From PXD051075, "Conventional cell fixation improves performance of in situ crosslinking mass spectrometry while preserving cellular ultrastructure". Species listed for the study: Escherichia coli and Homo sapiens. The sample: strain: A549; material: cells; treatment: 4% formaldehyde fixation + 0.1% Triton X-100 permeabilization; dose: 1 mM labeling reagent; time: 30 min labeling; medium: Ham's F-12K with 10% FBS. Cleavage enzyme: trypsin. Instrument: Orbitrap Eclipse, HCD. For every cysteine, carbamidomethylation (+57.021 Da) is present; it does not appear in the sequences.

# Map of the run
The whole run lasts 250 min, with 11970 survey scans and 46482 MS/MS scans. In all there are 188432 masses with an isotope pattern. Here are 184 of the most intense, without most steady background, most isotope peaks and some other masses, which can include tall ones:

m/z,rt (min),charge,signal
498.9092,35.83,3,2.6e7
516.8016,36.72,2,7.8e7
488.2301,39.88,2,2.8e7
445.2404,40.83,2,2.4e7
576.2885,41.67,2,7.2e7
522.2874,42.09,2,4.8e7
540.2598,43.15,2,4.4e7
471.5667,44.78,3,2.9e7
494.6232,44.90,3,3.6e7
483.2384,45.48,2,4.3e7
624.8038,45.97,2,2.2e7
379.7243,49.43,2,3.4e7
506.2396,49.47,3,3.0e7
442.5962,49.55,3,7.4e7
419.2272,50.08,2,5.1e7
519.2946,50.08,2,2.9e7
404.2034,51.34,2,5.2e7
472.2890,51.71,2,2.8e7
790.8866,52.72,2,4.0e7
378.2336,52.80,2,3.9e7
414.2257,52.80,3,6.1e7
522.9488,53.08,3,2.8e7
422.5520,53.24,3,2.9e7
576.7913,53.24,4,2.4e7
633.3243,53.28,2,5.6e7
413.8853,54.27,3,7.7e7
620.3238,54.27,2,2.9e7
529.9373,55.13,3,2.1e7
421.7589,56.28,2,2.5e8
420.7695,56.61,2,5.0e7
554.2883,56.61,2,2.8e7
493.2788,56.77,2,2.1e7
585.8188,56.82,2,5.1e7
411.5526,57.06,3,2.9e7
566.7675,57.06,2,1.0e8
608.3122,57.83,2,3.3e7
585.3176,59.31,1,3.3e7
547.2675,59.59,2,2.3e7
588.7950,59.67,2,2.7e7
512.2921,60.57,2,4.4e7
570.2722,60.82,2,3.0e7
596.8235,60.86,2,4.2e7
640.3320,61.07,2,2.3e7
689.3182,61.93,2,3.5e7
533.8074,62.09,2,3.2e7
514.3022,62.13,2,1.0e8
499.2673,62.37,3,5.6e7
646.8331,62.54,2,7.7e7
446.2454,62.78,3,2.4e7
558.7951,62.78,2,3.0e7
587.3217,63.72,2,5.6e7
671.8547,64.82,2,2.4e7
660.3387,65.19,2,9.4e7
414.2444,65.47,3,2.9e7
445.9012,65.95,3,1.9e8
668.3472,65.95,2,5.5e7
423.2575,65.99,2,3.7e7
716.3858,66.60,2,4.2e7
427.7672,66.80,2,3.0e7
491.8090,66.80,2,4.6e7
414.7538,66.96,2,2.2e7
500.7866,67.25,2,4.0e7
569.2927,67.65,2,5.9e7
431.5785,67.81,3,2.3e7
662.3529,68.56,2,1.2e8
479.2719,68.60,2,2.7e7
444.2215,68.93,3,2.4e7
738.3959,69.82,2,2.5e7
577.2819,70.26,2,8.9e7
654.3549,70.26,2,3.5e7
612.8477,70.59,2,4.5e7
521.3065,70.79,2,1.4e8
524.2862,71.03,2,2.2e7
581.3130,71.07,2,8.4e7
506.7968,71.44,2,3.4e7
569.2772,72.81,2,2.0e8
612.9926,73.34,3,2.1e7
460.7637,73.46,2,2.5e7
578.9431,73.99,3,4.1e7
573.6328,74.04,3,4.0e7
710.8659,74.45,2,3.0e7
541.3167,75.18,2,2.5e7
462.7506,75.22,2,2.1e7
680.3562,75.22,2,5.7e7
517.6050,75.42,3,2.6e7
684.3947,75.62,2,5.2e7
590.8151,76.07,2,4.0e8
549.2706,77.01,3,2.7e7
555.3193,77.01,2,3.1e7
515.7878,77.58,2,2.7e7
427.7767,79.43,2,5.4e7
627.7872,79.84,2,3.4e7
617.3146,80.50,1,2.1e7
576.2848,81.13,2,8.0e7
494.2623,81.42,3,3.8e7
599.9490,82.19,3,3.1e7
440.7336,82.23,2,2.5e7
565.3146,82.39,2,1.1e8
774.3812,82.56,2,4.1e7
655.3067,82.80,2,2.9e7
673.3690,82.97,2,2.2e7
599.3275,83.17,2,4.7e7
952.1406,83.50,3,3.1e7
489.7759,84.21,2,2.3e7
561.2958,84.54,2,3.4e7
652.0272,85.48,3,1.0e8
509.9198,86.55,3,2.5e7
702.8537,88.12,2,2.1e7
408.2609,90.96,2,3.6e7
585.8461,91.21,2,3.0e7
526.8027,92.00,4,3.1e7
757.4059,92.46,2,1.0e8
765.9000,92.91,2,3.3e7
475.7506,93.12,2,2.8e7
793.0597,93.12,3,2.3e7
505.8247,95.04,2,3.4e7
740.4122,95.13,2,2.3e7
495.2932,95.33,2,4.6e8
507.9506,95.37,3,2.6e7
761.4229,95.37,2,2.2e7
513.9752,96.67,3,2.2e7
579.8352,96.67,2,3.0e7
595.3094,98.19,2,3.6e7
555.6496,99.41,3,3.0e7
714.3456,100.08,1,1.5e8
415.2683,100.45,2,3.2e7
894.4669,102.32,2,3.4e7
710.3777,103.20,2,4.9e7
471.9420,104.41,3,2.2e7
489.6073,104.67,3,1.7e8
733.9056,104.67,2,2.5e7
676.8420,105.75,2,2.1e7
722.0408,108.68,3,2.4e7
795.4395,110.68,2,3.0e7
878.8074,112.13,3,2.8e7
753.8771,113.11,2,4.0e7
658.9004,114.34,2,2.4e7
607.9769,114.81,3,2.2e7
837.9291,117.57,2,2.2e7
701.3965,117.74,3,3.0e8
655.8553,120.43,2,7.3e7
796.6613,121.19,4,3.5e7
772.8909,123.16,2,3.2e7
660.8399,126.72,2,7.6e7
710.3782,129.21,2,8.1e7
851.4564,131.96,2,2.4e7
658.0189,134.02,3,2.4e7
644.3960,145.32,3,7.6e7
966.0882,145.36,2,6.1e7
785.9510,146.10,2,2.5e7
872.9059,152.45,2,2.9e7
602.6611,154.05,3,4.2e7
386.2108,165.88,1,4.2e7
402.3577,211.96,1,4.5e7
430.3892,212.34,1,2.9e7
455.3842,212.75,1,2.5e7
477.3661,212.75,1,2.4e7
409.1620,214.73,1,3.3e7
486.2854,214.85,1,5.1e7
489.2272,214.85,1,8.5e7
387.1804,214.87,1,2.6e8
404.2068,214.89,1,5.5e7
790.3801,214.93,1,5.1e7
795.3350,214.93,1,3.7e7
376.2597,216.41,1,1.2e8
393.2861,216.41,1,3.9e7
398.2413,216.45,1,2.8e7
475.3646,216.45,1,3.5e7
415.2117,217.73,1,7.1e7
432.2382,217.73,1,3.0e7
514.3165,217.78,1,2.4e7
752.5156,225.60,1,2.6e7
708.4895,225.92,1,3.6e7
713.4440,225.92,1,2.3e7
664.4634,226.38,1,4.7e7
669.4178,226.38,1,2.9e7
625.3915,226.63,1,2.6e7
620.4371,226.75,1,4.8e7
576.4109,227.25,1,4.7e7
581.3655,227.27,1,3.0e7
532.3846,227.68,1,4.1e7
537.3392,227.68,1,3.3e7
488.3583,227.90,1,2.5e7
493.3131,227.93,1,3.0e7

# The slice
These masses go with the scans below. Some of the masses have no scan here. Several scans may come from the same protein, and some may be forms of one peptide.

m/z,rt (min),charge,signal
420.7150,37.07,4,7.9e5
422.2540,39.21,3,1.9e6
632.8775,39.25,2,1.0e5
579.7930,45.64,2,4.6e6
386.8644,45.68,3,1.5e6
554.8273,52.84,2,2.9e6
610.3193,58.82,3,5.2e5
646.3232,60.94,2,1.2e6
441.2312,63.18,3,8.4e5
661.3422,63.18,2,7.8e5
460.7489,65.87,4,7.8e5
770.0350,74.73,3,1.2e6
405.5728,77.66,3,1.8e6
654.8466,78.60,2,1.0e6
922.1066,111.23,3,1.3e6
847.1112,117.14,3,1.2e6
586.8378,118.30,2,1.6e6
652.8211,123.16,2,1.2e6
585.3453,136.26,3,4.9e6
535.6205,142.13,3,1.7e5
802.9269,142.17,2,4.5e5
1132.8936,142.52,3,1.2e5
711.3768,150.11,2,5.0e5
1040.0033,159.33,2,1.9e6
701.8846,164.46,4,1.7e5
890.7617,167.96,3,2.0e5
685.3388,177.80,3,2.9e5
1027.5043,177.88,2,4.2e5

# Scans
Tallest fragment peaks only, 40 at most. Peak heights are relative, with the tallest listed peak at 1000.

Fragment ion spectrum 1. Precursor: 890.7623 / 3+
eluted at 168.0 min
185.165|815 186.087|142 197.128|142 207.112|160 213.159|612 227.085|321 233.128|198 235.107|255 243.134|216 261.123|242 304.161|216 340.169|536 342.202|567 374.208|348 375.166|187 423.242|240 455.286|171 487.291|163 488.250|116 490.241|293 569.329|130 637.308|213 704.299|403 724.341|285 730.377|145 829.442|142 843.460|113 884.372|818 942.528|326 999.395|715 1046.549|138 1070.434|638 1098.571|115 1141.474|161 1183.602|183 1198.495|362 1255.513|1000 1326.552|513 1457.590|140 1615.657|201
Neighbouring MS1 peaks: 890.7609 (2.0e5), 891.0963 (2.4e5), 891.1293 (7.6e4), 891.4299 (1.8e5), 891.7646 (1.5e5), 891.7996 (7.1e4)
Fragment ions:
m/z 304.161: y2
m/z 490.241: y3
m/z 637.308: y4
m/z 724.341: y5
m/z 884.372: y6
m/z 999.395: y7
m/z 1070.434: y8
m/z 1141.474: y9
m/z 1198.495: y10
m/z 1255.513: y11
m/z 1326.552: y12
m/z 1457.590: y13
m/z 1615.657: y15
m/z 213.159: b2
m/z 342.202: b3
m/z 455.286: b4
m/z 569.329: b5
m/z 829.442: b7
m/z 942.528: b8
m/z 185.165: a2
m/z 186.087: int(AGG)
m/z 207.112: int(SF-CO)
m/z 233.128: int(PY-CO)
m/z 235.107: int(SF)
m/z 243.134: int(IE)
m/z 261.123: int(PY)
m/z 374.208: int(PYL)
m/z 375.166: int(NPY)
m/z 487.291: int(PYLL)
m/z 488.250: int(INPY)
Candidates, best first:
1) VIEINPYLLGTMAGGAADCSFWER: almost certain

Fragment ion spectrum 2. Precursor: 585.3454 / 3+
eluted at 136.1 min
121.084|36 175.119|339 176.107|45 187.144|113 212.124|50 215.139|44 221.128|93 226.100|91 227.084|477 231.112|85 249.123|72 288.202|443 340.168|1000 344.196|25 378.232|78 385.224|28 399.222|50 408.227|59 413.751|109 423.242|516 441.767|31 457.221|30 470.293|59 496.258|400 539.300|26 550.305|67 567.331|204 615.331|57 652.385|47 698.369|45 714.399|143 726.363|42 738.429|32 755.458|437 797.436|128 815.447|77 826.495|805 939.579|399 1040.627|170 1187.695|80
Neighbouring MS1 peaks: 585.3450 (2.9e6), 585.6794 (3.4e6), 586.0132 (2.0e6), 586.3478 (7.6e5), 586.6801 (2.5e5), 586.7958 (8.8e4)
Fragment ions:
m/z 175.119: y1
m/z 815.447: y6
m/z 826.495: b8
m/z 939.579: b9
Candidates, best first:
1) APFIGLVQLWQAVRR: about even

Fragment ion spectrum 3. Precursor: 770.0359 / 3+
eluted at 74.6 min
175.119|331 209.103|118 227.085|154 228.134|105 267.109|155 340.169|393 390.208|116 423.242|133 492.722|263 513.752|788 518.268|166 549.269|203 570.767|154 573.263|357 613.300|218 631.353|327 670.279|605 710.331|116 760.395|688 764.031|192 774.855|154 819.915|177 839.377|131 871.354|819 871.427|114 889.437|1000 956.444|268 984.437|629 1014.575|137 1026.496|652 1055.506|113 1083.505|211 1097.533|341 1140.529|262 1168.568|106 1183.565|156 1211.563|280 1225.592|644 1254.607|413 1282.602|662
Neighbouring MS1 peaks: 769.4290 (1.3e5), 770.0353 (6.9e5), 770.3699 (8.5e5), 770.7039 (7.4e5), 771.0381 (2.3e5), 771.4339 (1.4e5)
Fragment ions:
m/z 175.119: y1
m/z 984.437: y8
m/z 492.722: y8++
m/z 710.331: y12++
m/z 774.855: y13++
m/z 390.208: b3
m/z 760.395: b7
m/z 889.437: b8
m/z 871.427: b8-H2O
m/z 764.031: prec-H2O+++
Candidates, best first:
1) FEIVAEAEVAQHFEEGM[Oxidation]VTR: highly likely

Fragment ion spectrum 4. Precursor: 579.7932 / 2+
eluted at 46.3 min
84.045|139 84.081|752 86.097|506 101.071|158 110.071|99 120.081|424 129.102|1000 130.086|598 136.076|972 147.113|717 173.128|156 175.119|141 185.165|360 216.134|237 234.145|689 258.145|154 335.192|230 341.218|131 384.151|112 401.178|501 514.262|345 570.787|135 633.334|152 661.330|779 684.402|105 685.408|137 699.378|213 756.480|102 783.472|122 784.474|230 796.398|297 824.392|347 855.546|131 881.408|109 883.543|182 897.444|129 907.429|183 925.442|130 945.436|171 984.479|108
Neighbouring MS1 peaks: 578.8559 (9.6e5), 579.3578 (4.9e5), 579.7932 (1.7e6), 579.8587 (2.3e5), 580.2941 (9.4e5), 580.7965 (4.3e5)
Fragment ions:
m/z 147.113: y1
m/z 234.145: y2
m/z 335.192: y3
m/z 401.178: b3
m/z 514.262: b4
m/z 661.330: b5
m/z 824.392: b6
m/z 925.442: b7
m/z 129.102: y1-H2O
m/z 130.086: y1-NH3
m/z 216.134: y2-H2O
m/z 384.151: b3-NH3
m/z 907.429: b7-H2O
m/z 633.334: a5
m/z 796.398: a6
m/z 897.444: a7
m/z 570.787: prec-H2O++
m/z 84.045: imm. E-H2O
m/z 84.081: imm. K-NH3
m/z 86.097: imm. L/I
m/z 120.081: imm. F
m/z 136.076: imm. Y
Candidates, best first:
1) REDIFYTSK: almost certain

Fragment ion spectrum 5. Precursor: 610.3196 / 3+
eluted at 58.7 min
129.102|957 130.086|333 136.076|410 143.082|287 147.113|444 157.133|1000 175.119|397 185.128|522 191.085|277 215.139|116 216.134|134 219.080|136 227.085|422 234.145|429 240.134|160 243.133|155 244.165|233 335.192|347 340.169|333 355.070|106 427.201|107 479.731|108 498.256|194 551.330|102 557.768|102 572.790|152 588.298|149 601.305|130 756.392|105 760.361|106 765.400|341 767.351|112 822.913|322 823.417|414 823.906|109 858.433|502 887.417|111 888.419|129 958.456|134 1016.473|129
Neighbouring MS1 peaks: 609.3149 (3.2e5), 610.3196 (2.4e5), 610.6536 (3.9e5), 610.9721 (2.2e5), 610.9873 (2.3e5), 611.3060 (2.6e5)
Relative to scan 4, the neutral mass is about 670.37 Da heavier. The peaks in common include that scan's y1, y2 and y3.
Fragment ions:
m/z 147.113: y1
m/z 234.145: y2
m/z 335.192: y3
m/z 498.256: y4
m/z 765.400: y13++
m/z 822.913: y14++
m/z 858.433: y15++
m/z 185.128: b2
m/z 129.102: y1-H2O
m/z 130.086: y1-NH3
m/z 216.134: y2-H2O
m/z 756.392: y13-H2O++
m/z 157.133: a2
m/z 136.076: imm. Y
m/z 823.417: y14++ isotope
Candidates, best first:
1) IADGSVKREDIFYTSK: highly likely

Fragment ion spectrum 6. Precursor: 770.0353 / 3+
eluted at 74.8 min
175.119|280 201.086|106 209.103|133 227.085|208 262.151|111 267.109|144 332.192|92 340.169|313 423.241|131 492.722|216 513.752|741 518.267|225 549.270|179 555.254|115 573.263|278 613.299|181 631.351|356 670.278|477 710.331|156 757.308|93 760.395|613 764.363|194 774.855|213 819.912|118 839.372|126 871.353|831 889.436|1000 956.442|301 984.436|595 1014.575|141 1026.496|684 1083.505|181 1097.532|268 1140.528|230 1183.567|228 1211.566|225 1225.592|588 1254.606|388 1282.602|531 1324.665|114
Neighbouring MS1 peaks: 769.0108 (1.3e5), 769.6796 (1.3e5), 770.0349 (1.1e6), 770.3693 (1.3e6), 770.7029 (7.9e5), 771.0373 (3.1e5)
The same precursor as scan 3 and at about the same time. The peaks in common include that scan's b7, b8, y1, y8, y8++, y12++ and y13++.
Fragment ions:
m/z 175.119: y1
m/z 984.436: y8
m/z 492.722: y8++
m/z 710.331: y12++
m/z 774.855: y13++
m/z 760.395: b7
m/z 889.436: b8
m/z 1324.665: b12
m/z 764.363: prec-NH3+++
Candidates, best first:
1) FEIVAEAEVAQHFEEGM[Oxidation]VTR: about even

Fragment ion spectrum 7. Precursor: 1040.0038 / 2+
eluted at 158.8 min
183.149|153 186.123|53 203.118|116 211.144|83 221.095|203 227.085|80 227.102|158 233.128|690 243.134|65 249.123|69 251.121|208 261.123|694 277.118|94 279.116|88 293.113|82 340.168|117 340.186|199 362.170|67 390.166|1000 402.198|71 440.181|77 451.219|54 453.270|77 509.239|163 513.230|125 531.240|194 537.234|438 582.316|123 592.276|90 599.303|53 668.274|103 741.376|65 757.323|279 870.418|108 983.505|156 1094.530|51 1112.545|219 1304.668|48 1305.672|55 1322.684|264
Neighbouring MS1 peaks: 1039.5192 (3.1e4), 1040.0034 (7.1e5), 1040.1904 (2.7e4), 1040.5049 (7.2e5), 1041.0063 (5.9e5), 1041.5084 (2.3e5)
Fragment ions:
m/z 221.095: y2
m/z 757.323: y6
m/z 402.198: b4
m/z 531.240: b5
m/z 741.376: b7
m/z 870.418: b8
m/z 983.505: b9
m/z 1112.545: b10
m/z 1322.684: b12
m/z 513.230: b5-H2O
m/z 1094.530: b10-H2O
m/z 1304.668: b12-H2O
m/z 340.186: int(EPL)
m/z 390.166: int(PYE)
m/z 440.181: int(YEF)
m/z 453.270: int(PLEL)
m/z 537.234: int(PYEF)
m/z 582.316: int(PLELE)
m/z 668.274: int(PYEFM)
m/z 1305.672: b12-H2O isotope
Candidates, best first:
1) TN[Deamidated]GKEPLELEPIPYEFMA: about even
2) TN[Deamidated]GKEPELLEPIPYEFMA: less likely
These differ by one swap of neighbours.

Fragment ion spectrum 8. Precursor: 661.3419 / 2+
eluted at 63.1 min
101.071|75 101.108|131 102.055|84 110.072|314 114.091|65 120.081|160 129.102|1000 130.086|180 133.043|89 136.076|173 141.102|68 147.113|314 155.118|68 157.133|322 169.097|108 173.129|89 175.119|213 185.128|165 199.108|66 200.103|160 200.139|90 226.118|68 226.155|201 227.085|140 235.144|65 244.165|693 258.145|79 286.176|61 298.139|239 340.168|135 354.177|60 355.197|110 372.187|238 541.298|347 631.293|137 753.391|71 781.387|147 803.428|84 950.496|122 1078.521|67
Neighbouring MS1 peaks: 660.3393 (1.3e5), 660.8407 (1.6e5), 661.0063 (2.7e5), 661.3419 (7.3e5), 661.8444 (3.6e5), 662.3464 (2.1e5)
Fragment ions:
m/z 147.113: y1
m/z 244.165: y2
m/z 258.145: b2
m/z 1078.521: b9
m/z 129.102: y1-H2O
m/z 130.086: y1-NH3
m/z 226.155: y2-H2O
m/z 101.108: a1
m/z 298.139: int(PAE)
m/z 355.197: int(EKP)
m/z 102.055: imm. E
m/z 110.072: imm. H
Candidates, best first:
1) KEEKPAEEHPK: highly likely

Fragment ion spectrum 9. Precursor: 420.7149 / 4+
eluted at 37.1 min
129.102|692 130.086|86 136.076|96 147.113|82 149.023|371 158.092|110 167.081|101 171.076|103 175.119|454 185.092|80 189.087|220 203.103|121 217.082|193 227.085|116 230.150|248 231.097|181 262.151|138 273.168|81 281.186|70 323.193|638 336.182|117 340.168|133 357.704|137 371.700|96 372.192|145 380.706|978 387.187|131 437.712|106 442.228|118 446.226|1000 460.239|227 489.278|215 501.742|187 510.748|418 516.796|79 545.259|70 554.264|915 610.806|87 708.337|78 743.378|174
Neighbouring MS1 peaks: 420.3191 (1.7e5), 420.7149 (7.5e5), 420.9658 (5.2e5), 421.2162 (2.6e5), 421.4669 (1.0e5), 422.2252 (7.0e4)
Fragment ions:
m/z 175.119: y1
m/z 262.151: y2
m/z 489.278: y4
m/z 323.193: y5++
m/z 380.706: y6++
m/z 446.226: y7++
m/z 510.748: y8++
m/z 554.264: y9++
m/z 610.806: y10++
m/z 230.150: b2
m/z 460.239: b4
m/z 158.092: y1-NH3
m/z 743.378: y6-NH3
m/z 371.700: y6-H2O++
m/z 372.192: y6-NH3++
m/z 437.712: y7-NH3++
m/z 501.742: y8-H2O++
m/z 545.259: y9-H2O++
m/z 442.228: b4-H2O
m/z 189.087: int(SE-CO)
m/z 203.103: int(TE-CO)
m/z 217.082: int(SE)
m/z 231.097: int(TE)
Candidates, best first:
1) TKTEISEMN[Deamidated]RNISR: almost certain

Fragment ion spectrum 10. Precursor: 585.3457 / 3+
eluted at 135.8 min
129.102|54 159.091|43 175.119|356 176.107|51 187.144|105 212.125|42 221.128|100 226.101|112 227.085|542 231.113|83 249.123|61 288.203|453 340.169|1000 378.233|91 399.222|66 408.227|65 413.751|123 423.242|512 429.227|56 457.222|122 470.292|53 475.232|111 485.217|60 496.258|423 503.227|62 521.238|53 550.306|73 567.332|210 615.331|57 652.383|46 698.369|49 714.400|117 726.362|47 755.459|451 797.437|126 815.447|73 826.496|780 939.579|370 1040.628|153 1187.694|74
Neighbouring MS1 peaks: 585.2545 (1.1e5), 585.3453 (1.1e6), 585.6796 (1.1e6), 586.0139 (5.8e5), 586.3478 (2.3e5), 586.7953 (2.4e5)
Fragment ions:
m/z 175.119: y1
m/z 815.447: y6
m/z 408.227: y6++
m/z 826.496: b8
m/z 939.579: b9
m/z 159.091: imm. W
Candidates, best first:
1) APFIGLVQLWQAVRR: about even

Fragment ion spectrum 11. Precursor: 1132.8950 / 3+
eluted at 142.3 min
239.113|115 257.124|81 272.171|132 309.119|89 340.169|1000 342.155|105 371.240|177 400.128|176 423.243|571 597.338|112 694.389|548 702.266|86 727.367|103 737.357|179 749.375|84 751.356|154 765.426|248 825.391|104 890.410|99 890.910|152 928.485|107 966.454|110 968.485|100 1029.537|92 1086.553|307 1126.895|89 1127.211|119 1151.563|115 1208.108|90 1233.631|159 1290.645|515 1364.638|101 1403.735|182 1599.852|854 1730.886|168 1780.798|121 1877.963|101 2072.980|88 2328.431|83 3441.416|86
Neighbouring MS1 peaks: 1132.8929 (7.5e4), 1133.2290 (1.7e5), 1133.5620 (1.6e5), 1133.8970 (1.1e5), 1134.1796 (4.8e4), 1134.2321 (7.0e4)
Fragment ions:
m/z 272.171: y2
m/z 371.240: y3
m/z 597.338: y5
m/z 694.389: y6
m/z 765.426: y7
m/z 928.485: y8
m/z 1029.537: y9
m/z 1086.553: y10
m/z 1233.631: y11
m/z 1290.645: y12
m/z 1403.735: y13
m/z 1599.852: y15
m/z 1730.886: y16
m/z 1877.963: y17
m/z 966.454: b8-NH3
m/z 1364.638: b12-H2O
m/z 751.356: b13-H2O++
m/z 825.391: b14-NH3++
m/z 1780.798: b15-NH3
m/z 890.410: b15-H2O++
m/z 890.910: b15-NH3++
m/z 1126.895: prec-H2O+++
m/z 1127.211: prec-NH3+++
m/z 342.155: int(GHF)
Candidates, best first:
1) DSKHQCVKLNDGHFMPVLGFGTYAPPEVPR: highly likely

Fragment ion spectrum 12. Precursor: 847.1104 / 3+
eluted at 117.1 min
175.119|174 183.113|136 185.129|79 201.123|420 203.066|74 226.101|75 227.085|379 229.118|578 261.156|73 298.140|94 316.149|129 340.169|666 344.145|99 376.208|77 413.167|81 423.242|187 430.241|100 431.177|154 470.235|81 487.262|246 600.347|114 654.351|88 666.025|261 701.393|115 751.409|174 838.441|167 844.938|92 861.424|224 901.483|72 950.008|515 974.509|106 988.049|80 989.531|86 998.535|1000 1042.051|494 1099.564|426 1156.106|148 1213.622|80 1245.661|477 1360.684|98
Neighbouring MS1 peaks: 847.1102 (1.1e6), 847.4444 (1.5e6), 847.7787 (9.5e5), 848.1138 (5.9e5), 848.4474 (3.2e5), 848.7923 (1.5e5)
Fragment ions:
m/z 175.119: y1
m/z 430.241: y4
m/z 487.262: y5
m/z 600.347: y6
m/z 701.393: y7
m/z 861.424: y8
m/z 974.509: y9
m/z 1245.661: y12
m/z 1360.684: y13
m/z 844.938: y16++
m/z 901.483: y17++
m/z 950.008: y18++
m/z 998.535: y19++
m/z 1042.051: y20++
m/z 1099.564: y21++
m/z 1156.106: y22++
m/z 1213.622: y23++
m/z 229.118: b2
m/z 470.235: y5-NH3
m/z 989.531: y19-H2O++
m/z 201.123: a2
m/z 203.066: int(DS)
m/z 298.140: int(IDS-H2O)
m/z 316.149: int(IDS)
m/z 344.145: int(DID)
m/z 431.177: int(DIDS)
Candidates, best first:
1) LDIDSPPITARN[Deamidated]TGIICTIGPASR: highly likely

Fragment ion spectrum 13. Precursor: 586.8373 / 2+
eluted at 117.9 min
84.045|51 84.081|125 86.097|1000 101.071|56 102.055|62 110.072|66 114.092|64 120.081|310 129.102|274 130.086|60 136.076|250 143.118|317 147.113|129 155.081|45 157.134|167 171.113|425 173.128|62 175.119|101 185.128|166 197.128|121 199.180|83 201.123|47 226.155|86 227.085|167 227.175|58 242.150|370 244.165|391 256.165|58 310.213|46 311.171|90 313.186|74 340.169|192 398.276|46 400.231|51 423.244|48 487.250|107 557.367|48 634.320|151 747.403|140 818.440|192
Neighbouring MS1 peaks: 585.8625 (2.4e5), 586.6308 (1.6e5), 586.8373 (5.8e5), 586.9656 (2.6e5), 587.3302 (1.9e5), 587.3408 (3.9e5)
Fragment ions:
m/z 147.113: y1
m/z 244.165: y2
m/z 487.250: y5
m/z 634.320: y6
m/z 747.403: y7
m/z 818.440: y8
m/z 171.113: b2
m/z 242.150: b3
m/z 129.102: y1-H2O
m/z 130.086: y1-NH3
m/z 226.155: y2-H2O
m/z 143.118: a2
m/z 157.134: int(LA-CO)
m/z 185.128: int(LA)
m/z 256.165: int(ALA)
m/z 84.045: imm. E-H2O
m/z 84.081: imm. K-NH3
m/z 86.097: imm. L/I
m/z 102.055: imm. E
m/z 120.081: imm. F
Candidates, best first:
1) GLALALFGGEPK: almost certain

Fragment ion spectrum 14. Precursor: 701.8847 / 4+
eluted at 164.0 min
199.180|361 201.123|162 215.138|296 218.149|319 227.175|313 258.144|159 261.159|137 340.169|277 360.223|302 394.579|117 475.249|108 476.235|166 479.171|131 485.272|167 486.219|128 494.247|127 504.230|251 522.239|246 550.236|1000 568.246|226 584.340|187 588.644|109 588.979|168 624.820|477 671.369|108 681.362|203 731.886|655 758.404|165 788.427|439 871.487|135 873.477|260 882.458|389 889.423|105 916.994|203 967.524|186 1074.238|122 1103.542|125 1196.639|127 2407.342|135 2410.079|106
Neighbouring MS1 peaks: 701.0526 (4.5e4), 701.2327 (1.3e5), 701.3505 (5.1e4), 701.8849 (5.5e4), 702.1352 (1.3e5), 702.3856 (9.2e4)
Fragment ions:
m/z 218.149: y2
m/z 360.223: y4
m/z 475.249: y5
m/z 624.820: y13++
m/z 681.362: y14++
m/z 731.886: y15++
m/z 788.427: y16++
m/z 873.477: y18++
m/z 916.994: y19++
m/z 967.524: y20++
m/z 485.272: b5
m/z 584.340: b6
m/z 671.369: b7
m/z 758.404: b8
m/z 871.487: b9
m/z 201.123: y2-NH3
m/z 199.180: int(LL-CO)
m/z 215.138: int(LT)
m/z 227.175: int(LL)
m/z 258.144: int(SGL)
Candidates, best first:
1) AGKDLVSSLTSGLLTIGDRFGGALDAAAK: almost certain

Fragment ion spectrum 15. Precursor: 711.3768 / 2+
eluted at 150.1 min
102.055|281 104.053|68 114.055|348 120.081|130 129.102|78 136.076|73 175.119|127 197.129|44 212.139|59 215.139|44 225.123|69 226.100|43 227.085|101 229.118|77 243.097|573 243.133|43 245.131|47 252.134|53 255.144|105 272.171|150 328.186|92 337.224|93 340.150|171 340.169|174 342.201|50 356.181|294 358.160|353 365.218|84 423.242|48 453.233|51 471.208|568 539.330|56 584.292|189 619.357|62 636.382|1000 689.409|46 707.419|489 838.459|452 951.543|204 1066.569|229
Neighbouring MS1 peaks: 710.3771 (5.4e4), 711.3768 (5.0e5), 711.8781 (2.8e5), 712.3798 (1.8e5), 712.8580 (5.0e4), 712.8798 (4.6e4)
Fragment ions:
m/z 175.119: y1
m/z 272.171: y2
m/z 539.330: y5
m/z 636.382: y6
m/z 707.419: y7
m/z 838.459: y8
m/z 951.543: y9
m/z 1066.569: y10
m/z 114.055: b1
m/z 243.097: b2
m/z 356.181: b3
m/z 471.208: b4
m/z 584.292: b5
m/z 255.144: y2-NH3
m/z 619.357: y6-NH3
m/z 328.186: a3
m/z 215.139: int(EL-CO)
m/z 225.123: int(EL-H2O)
m/z 229.118: int(LD)
m/z 243.133: int(EL)
m/z 245.131: int(LM)
m/z 252.134: int(PGP)
m/z 340.150: int(ELD-H2O)
m/z 342.201: int(LDL)
m/z 358.160: int(ELD)
m/z 365.218: int(PGPL)
m/z 102.055: imm. E
m/z 104.053: imm. M
Candidates, best first:
1) [Acetyl]-AELDLMAPGPLPR: almost certain

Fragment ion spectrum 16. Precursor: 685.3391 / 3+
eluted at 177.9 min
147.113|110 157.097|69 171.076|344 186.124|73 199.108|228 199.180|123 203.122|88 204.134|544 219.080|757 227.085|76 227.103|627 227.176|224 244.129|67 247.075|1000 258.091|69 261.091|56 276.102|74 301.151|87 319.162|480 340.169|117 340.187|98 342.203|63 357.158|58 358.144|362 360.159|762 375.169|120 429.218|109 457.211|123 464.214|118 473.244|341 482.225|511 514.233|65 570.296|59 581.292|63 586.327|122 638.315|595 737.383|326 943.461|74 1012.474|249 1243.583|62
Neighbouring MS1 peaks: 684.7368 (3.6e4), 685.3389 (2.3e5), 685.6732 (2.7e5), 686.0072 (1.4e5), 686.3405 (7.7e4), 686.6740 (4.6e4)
Fragment ions:
m/z 147.113: y1
m/z 204.134: y2
m/z 319.162: y3
m/z 482.225: y4
m/z 581.292: y5
m/z 638.315: y6
m/z 737.383: y7
m/z 1012.474: y10
m/z 247.075: b2
m/z 360.159: b3
m/z 473.244: b4
m/z 586.327: b5
m/z 943.461: b8
m/z 186.124: y2-H2O
m/z 301.151: y3-H2O
m/z 464.214: y4-H2O
m/z 219.080: a2
m/z 157.097: int(VG)
m/z 199.108: int(PE-CO)
m/z 199.180: int(II-CO)
m/z 227.103: int(PE)
m/z 227.176: int(II)
m/z 244.129: int(VGS)
m/z 258.091: int(GSM-H2O)
m/z 261.091: int(EM)
m/z 276.102: int(GSM)
m/z 340.187: int(LPE)
m/z 358.144: int(PEM)
m/z 375.169: int(MVGS)
m/z 457.211: int(PEMV)
m/z 514.233: int(PEMVG)
Candidates, best first:
1) DMIILPEMVGSMVGVYN[Deamidated]GK: almost certain

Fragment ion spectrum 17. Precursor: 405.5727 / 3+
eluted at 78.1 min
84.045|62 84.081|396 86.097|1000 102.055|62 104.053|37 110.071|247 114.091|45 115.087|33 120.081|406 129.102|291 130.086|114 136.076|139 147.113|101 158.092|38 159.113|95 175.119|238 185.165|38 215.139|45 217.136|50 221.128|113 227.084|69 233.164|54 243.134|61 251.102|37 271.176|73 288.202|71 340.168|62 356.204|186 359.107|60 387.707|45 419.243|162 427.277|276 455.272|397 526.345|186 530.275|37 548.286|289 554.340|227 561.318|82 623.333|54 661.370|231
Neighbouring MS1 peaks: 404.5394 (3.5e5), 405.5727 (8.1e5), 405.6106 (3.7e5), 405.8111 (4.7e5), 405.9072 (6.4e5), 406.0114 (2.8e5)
Fragment ions:
m/z 175.119: y1
m/z 288.202: y2
m/z 419.243: y3
m/z 548.286: y4
m/z 661.370: y5
m/z 356.204: b4
m/z 455.272: b5
m/z 554.340: b6
m/z 158.092: y1-NH3
m/z 271.176: y2-NH3
m/z 530.275: y4-H2O
m/z 427.277: a5
m/z 526.345: a6
m/z 215.139: int(LE-CO)
m/z 243.134: int(LE)
m/z 84.045: imm. E-H2O
m/z 86.097: imm. L/I
m/z 102.055: imm. E
m/z 104.053: imm. M
Candidates, best first:
1) RAAGVVLEMIR: almost certain

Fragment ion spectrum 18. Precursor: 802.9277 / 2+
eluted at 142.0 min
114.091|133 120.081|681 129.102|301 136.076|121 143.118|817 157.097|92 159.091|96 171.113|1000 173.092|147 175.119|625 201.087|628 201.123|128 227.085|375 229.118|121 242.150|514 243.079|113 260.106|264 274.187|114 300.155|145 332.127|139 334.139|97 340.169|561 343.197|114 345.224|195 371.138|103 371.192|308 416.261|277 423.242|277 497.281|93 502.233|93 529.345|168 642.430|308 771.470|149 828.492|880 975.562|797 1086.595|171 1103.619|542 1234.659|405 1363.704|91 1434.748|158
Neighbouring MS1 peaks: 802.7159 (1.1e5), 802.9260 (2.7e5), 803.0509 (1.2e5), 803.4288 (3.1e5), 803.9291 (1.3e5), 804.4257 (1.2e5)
Fragment ions:
m/z 175.119: y1
m/z 274.187: y2
m/z 345.224: y3
m/z 416.261: y4
m/z 529.345: y5
m/z 642.430: y6
m/z 771.470: y7
m/z 828.492: y8
m/z 975.562: y9
m/z 1103.619: y10
m/z 1234.659: y11
m/z 1363.704: y12
m/z 1434.748: y13
m/z 171.113: b2
m/z 242.150: b3
m/z 371.192: b4
m/z 502.233: b5
m/z 1086.595: y10-NH3
m/z 143.118: a2
m/z 343.197: a4
m/z 173.092: int(AE-CO)
m/z 201.087: int(AE)
m/z 260.106: int(MQ)
m/z 300.155: int(VAE)
m/z 332.127: int(AEM)
m/z 334.139: int(FGE)
m/z 120.081: imm. F
Candidates, best first:
1) AVAEMQFGELLAAVR: almost certain

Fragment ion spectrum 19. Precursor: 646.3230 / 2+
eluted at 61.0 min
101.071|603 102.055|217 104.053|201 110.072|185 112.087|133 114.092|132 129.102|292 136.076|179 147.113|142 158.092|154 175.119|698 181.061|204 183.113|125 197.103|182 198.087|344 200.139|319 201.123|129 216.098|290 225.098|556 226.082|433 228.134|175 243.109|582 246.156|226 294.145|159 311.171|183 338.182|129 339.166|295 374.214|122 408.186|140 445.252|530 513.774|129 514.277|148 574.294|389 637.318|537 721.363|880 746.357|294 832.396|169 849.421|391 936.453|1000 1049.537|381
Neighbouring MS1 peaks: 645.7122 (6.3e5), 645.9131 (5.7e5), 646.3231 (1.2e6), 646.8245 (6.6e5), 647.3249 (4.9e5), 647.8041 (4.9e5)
Fragment ions:
m/z 175.119: y1
m/z 246.156: y2
m/z 374.214: y3
m/z 445.252: y4
m/z 574.294: y5
m/z 721.363: y6
m/z 849.421: y7
m/z 936.453: y8
m/z 1049.537: y9
m/z 243.109: b2
m/z 158.092: y1-NH3
m/z 832.396: y7-NH3
m/z 225.098: b2-H2O
m/z 226.082: b2-NH3
m/z 338.182: b3-H2O
m/z 339.166: b3-NH3
m/z 101.071: a1
m/z 637.318: prec-H2O++
m/z 183.113: int(LS-H2O)
m/z 198.087: int(SQ-H2O)
m/z 200.139: int(NL-CO)
m/z 201.123: int(LS)
m/z 216.098: int(SQ)
m/z 228.134: int(NL)
m/z 102.055: imm. E
m/z 112.087: imm. R-NH3
Candidates, best first:
1) QNLSQFEAQAR: almost certain

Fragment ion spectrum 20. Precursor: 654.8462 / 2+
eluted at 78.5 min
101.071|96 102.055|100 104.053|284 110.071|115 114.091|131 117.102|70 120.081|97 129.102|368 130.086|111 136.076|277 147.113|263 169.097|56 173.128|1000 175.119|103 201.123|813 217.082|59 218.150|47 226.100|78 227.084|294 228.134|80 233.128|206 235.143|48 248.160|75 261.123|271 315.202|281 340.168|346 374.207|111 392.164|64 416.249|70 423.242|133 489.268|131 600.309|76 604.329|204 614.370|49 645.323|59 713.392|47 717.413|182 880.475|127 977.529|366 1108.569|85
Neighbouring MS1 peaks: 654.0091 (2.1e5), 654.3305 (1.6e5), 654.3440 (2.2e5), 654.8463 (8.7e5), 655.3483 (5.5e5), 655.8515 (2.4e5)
Fragment ions:
m/z 147.113: y1
m/z 218.150: y2
m/z 315.202: y3
m/z 416.249: y4
m/z 604.329: y6
m/z 717.413: y7
m/z 880.475: y8
m/z 977.529: y9
m/z 489.268: y9++
m/z 1108.569: y10
m/z 201.123: b2
m/z 129.102: y1-H2O
m/z 130.086: y1-NH3
m/z 173.128: a2
m/z 169.097: int(PA)
m/z 233.128: int(PY-CO)
m/z 261.123: int(PY)
m/z 374.207: int(PYI)
m/z 392.164: int(MPY)
m/z 104.053: imm. M
m/z 136.076: imm. Y
Candidates, best first:
1) TVMPYISTTPAK: almost certain

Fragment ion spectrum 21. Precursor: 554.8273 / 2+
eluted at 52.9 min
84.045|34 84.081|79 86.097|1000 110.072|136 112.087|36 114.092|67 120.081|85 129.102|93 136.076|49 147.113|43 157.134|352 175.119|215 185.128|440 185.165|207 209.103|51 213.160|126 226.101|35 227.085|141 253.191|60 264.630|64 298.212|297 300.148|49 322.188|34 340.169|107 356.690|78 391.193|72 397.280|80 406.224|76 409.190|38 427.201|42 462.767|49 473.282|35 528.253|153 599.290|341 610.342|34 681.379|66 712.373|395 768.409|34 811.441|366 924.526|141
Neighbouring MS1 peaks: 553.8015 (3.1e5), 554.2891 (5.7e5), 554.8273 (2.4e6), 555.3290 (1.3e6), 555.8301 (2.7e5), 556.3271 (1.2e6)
Fragment ions:
m/z 175.119: y1
m/z 391.193: y3
m/z 528.253: y4
m/z 599.290: y5
m/z 300.148: y5++
m/z 712.373: y6
m/z 356.690: y6++
m/z 811.441: y7
m/z 406.224: y7++
m/z 924.526: y8
m/z 462.767: y8++
m/z 185.128: b2
m/z 298.212: b3
m/z 397.280: b4
m/z 157.134: a2
m/z 185.165: int(IV-CO)
m/z 209.103: int(AH)
m/z 213.160: int(IV)
m/z 322.188: int(LAH)
m/z 84.045: imm. E-H2O
m/z 86.097: imm. L/I
m/z 110.072: imm. H
m/z 112.087: imm. R-NH3
Candidates, best first:
1) ALIVLAHSER: almost certain

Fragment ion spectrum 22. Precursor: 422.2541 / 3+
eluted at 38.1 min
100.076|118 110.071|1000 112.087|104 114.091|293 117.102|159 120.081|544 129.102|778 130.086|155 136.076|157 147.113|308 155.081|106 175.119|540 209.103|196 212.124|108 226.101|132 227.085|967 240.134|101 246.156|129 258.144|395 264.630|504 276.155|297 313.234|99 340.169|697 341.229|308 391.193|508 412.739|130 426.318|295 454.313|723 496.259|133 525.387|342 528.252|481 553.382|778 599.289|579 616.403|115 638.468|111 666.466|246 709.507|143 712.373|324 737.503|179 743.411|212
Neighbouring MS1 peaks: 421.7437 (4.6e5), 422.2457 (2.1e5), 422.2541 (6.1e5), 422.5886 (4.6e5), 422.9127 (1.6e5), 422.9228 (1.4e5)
Against scan 21, this peptide measures about 156.10 Da heavier. The peaks in common include that scan's y1, y3, y4, y5 and y6. Shifted by that mass: scan 21's b2 to 341.229 (b3 here), b3 to 454.313 (b4 here), b4 to 553.382 (b5 here).
Fragment ions:
m/z 175.119: y1
m/z 391.193: y3
m/z 528.252: y4
m/z 264.630: y4++
m/z 599.289: y5
m/z 712.373: y6
m/z 341.229: b3
m/z 454.313: b4
m/z 553.382: b5
m/z 666.466: b6
m/z 737.503: b7
m/z 313.234: a3
m/z 426.318: a4
m/z 525.387: a5
m/z 638.468: a6
m/z 709.507: a7
m/z 209.103: int(AH)
m/z 110.071: imm. H
m/z 112.087: imm. R-NH3
Candidates, best first:
1) RALIVLAHSER: almost certain

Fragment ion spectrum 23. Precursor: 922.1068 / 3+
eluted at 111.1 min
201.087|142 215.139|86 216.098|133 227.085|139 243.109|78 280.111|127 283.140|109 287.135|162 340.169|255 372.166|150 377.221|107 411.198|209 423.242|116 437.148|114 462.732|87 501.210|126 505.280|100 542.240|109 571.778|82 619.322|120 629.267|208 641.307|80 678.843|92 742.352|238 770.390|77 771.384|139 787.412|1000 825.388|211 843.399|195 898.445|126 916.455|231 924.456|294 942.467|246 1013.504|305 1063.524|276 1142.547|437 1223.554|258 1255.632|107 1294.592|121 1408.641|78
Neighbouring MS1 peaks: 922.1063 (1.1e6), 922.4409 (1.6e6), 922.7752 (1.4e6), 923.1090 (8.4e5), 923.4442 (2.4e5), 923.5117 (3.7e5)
Fragment ions:
m/z 377.221: y3
m/z 505.280: y4
m/z 619.322: y5
m/z 787.412: y7
m/z 916.455: y8
m/z 1063.524: y9
m/z 1223.554: y10
m/z 1294.592: y11
m/z 1408.641: y12
m/z 372.166: b3
m/z 501.210: b4
m/z 629.267: b5
m/z 742.352: b6
m/z 843.399: b7
m/z 942.467: b8
m/z 1013.504: b9
m/z 1142.547: b10
m/z 571.778: b10++
m/z 1255.632: b11
m/z 678.843: b12++
m/z 771.384: b14++
m/z 770.390: y7-NH3
m/z 898.445: y8-H2O
m/z 825.388: b7-H2O
m/z 924.456: b8-H2O
m/z 462.732: b8-H2O++
m/z 201.087: int(AE)
m/z 215.139: int(LT)
m/z 216.098: int(TN)
m/z 243.109: int(NQ)
m/z 283.140: int(PAN)
m/z 287.135: int(TNA)
m/z 411.198: int(PANQ)
m/z 437.148: int(CFE)
m/z 542.240: int(PANQM)
m/z 641.307: int(PANQMV)
Candidates, best first:
1) AYHEQLTVAEITNACFEPANQMVK: almost certain

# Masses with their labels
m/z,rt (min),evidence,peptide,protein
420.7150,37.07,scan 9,TKTEISEMN[Deamidated]RNISR,KRT8 (or a close relative)
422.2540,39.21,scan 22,RALIVLAHSER,NQO1
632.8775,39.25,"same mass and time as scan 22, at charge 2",RALIVLAHSER,NQO1
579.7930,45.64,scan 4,REDIFYTSK,AKR1C3 (or a close relative)
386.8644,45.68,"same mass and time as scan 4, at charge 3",REDIFYTSK,AKR1C3 (or a close relative)
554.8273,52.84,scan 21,ALIVLAHSER,NQO1
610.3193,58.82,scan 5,IADGSVKREDIFYTSK,AKR1C3 (or a close relative)
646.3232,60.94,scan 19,QNLSQFEAQAR,CPSF7
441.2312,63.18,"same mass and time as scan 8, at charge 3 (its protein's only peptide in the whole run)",KEEKPAEEHPK,SYNRG (rests on one peptide)
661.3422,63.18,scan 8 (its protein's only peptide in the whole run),KEEKPAEEHPK,SYNRG (rests on one peptide)
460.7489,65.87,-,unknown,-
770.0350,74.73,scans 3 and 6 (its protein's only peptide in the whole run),FEIVAEAEVAQHFEEGM[Oxidation]VTR,Uncharacterized protein (Q8X3W7) (rests on one peptide)
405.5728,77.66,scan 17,RAAGVVLEMIR,RUVBL2
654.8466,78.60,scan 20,TVMPYISTTPAK,ITGB1
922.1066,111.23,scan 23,AYHEQLTVAEITNACFEPANQMVK,TUBA1C
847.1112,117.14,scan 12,LDIDSPPITARN[Deamidated]TGIICTIGPASR,PKM
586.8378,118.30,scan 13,GLALALFGGEPK,MCM2
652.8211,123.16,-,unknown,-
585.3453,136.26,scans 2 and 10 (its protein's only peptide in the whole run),APFIGLVQLWQAVRR (uncertain),"yjiS, if the peptide is right (rests on one peptide)"
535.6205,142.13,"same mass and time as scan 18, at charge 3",AVAEMQFGELLAAVR,TRIM16
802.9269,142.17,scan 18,AVAEMQFGELLAAVR,TRIM16
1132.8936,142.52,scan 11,DSKHQCVKLNDGHFMPVLGFGTYAPPEVPR,AKR1C3
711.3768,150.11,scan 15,[Acetyl]-AELDLMAPGPLPR,TRIM16
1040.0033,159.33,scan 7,TN[Deamidated]GKEPLELEPIPYEFMA (uncertain),-
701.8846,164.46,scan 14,AGKDLVSSLTSGLLTIGDRFGGALDAAAK,ACLY
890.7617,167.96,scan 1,VIEINPYLLGTMAGGAADCSFWER,PSMB5
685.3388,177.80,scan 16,DMIILPEMVGSMVGVYN[Deamidated]GK,RPS15
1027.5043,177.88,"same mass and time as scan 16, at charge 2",DMIILPEMVGSMVGVYN[Deamidated]GK,RPS15

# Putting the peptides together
- Scans 4, 5 and 11: 3 peptides of Aldo-keto reductase family 1 member C3 (AKR1C3, P42330). These scans cover residues 2-31 and 69-84 of its 323 residues. 2 of the peptides could also come from a close relative.
- Scans 15 and 18: 2 peptides of Tripartite motif-containing protein 16 (TRIM16, O95361). These scans cover residues 2-14 and 213-227 of its 564 residues.
- Scans 21 and 22: 2 peptides of NAD(P)H dehydrogenase [quinone] 1 (NQO1, P15559). These scans cover residues 5-15 of its 274 residues.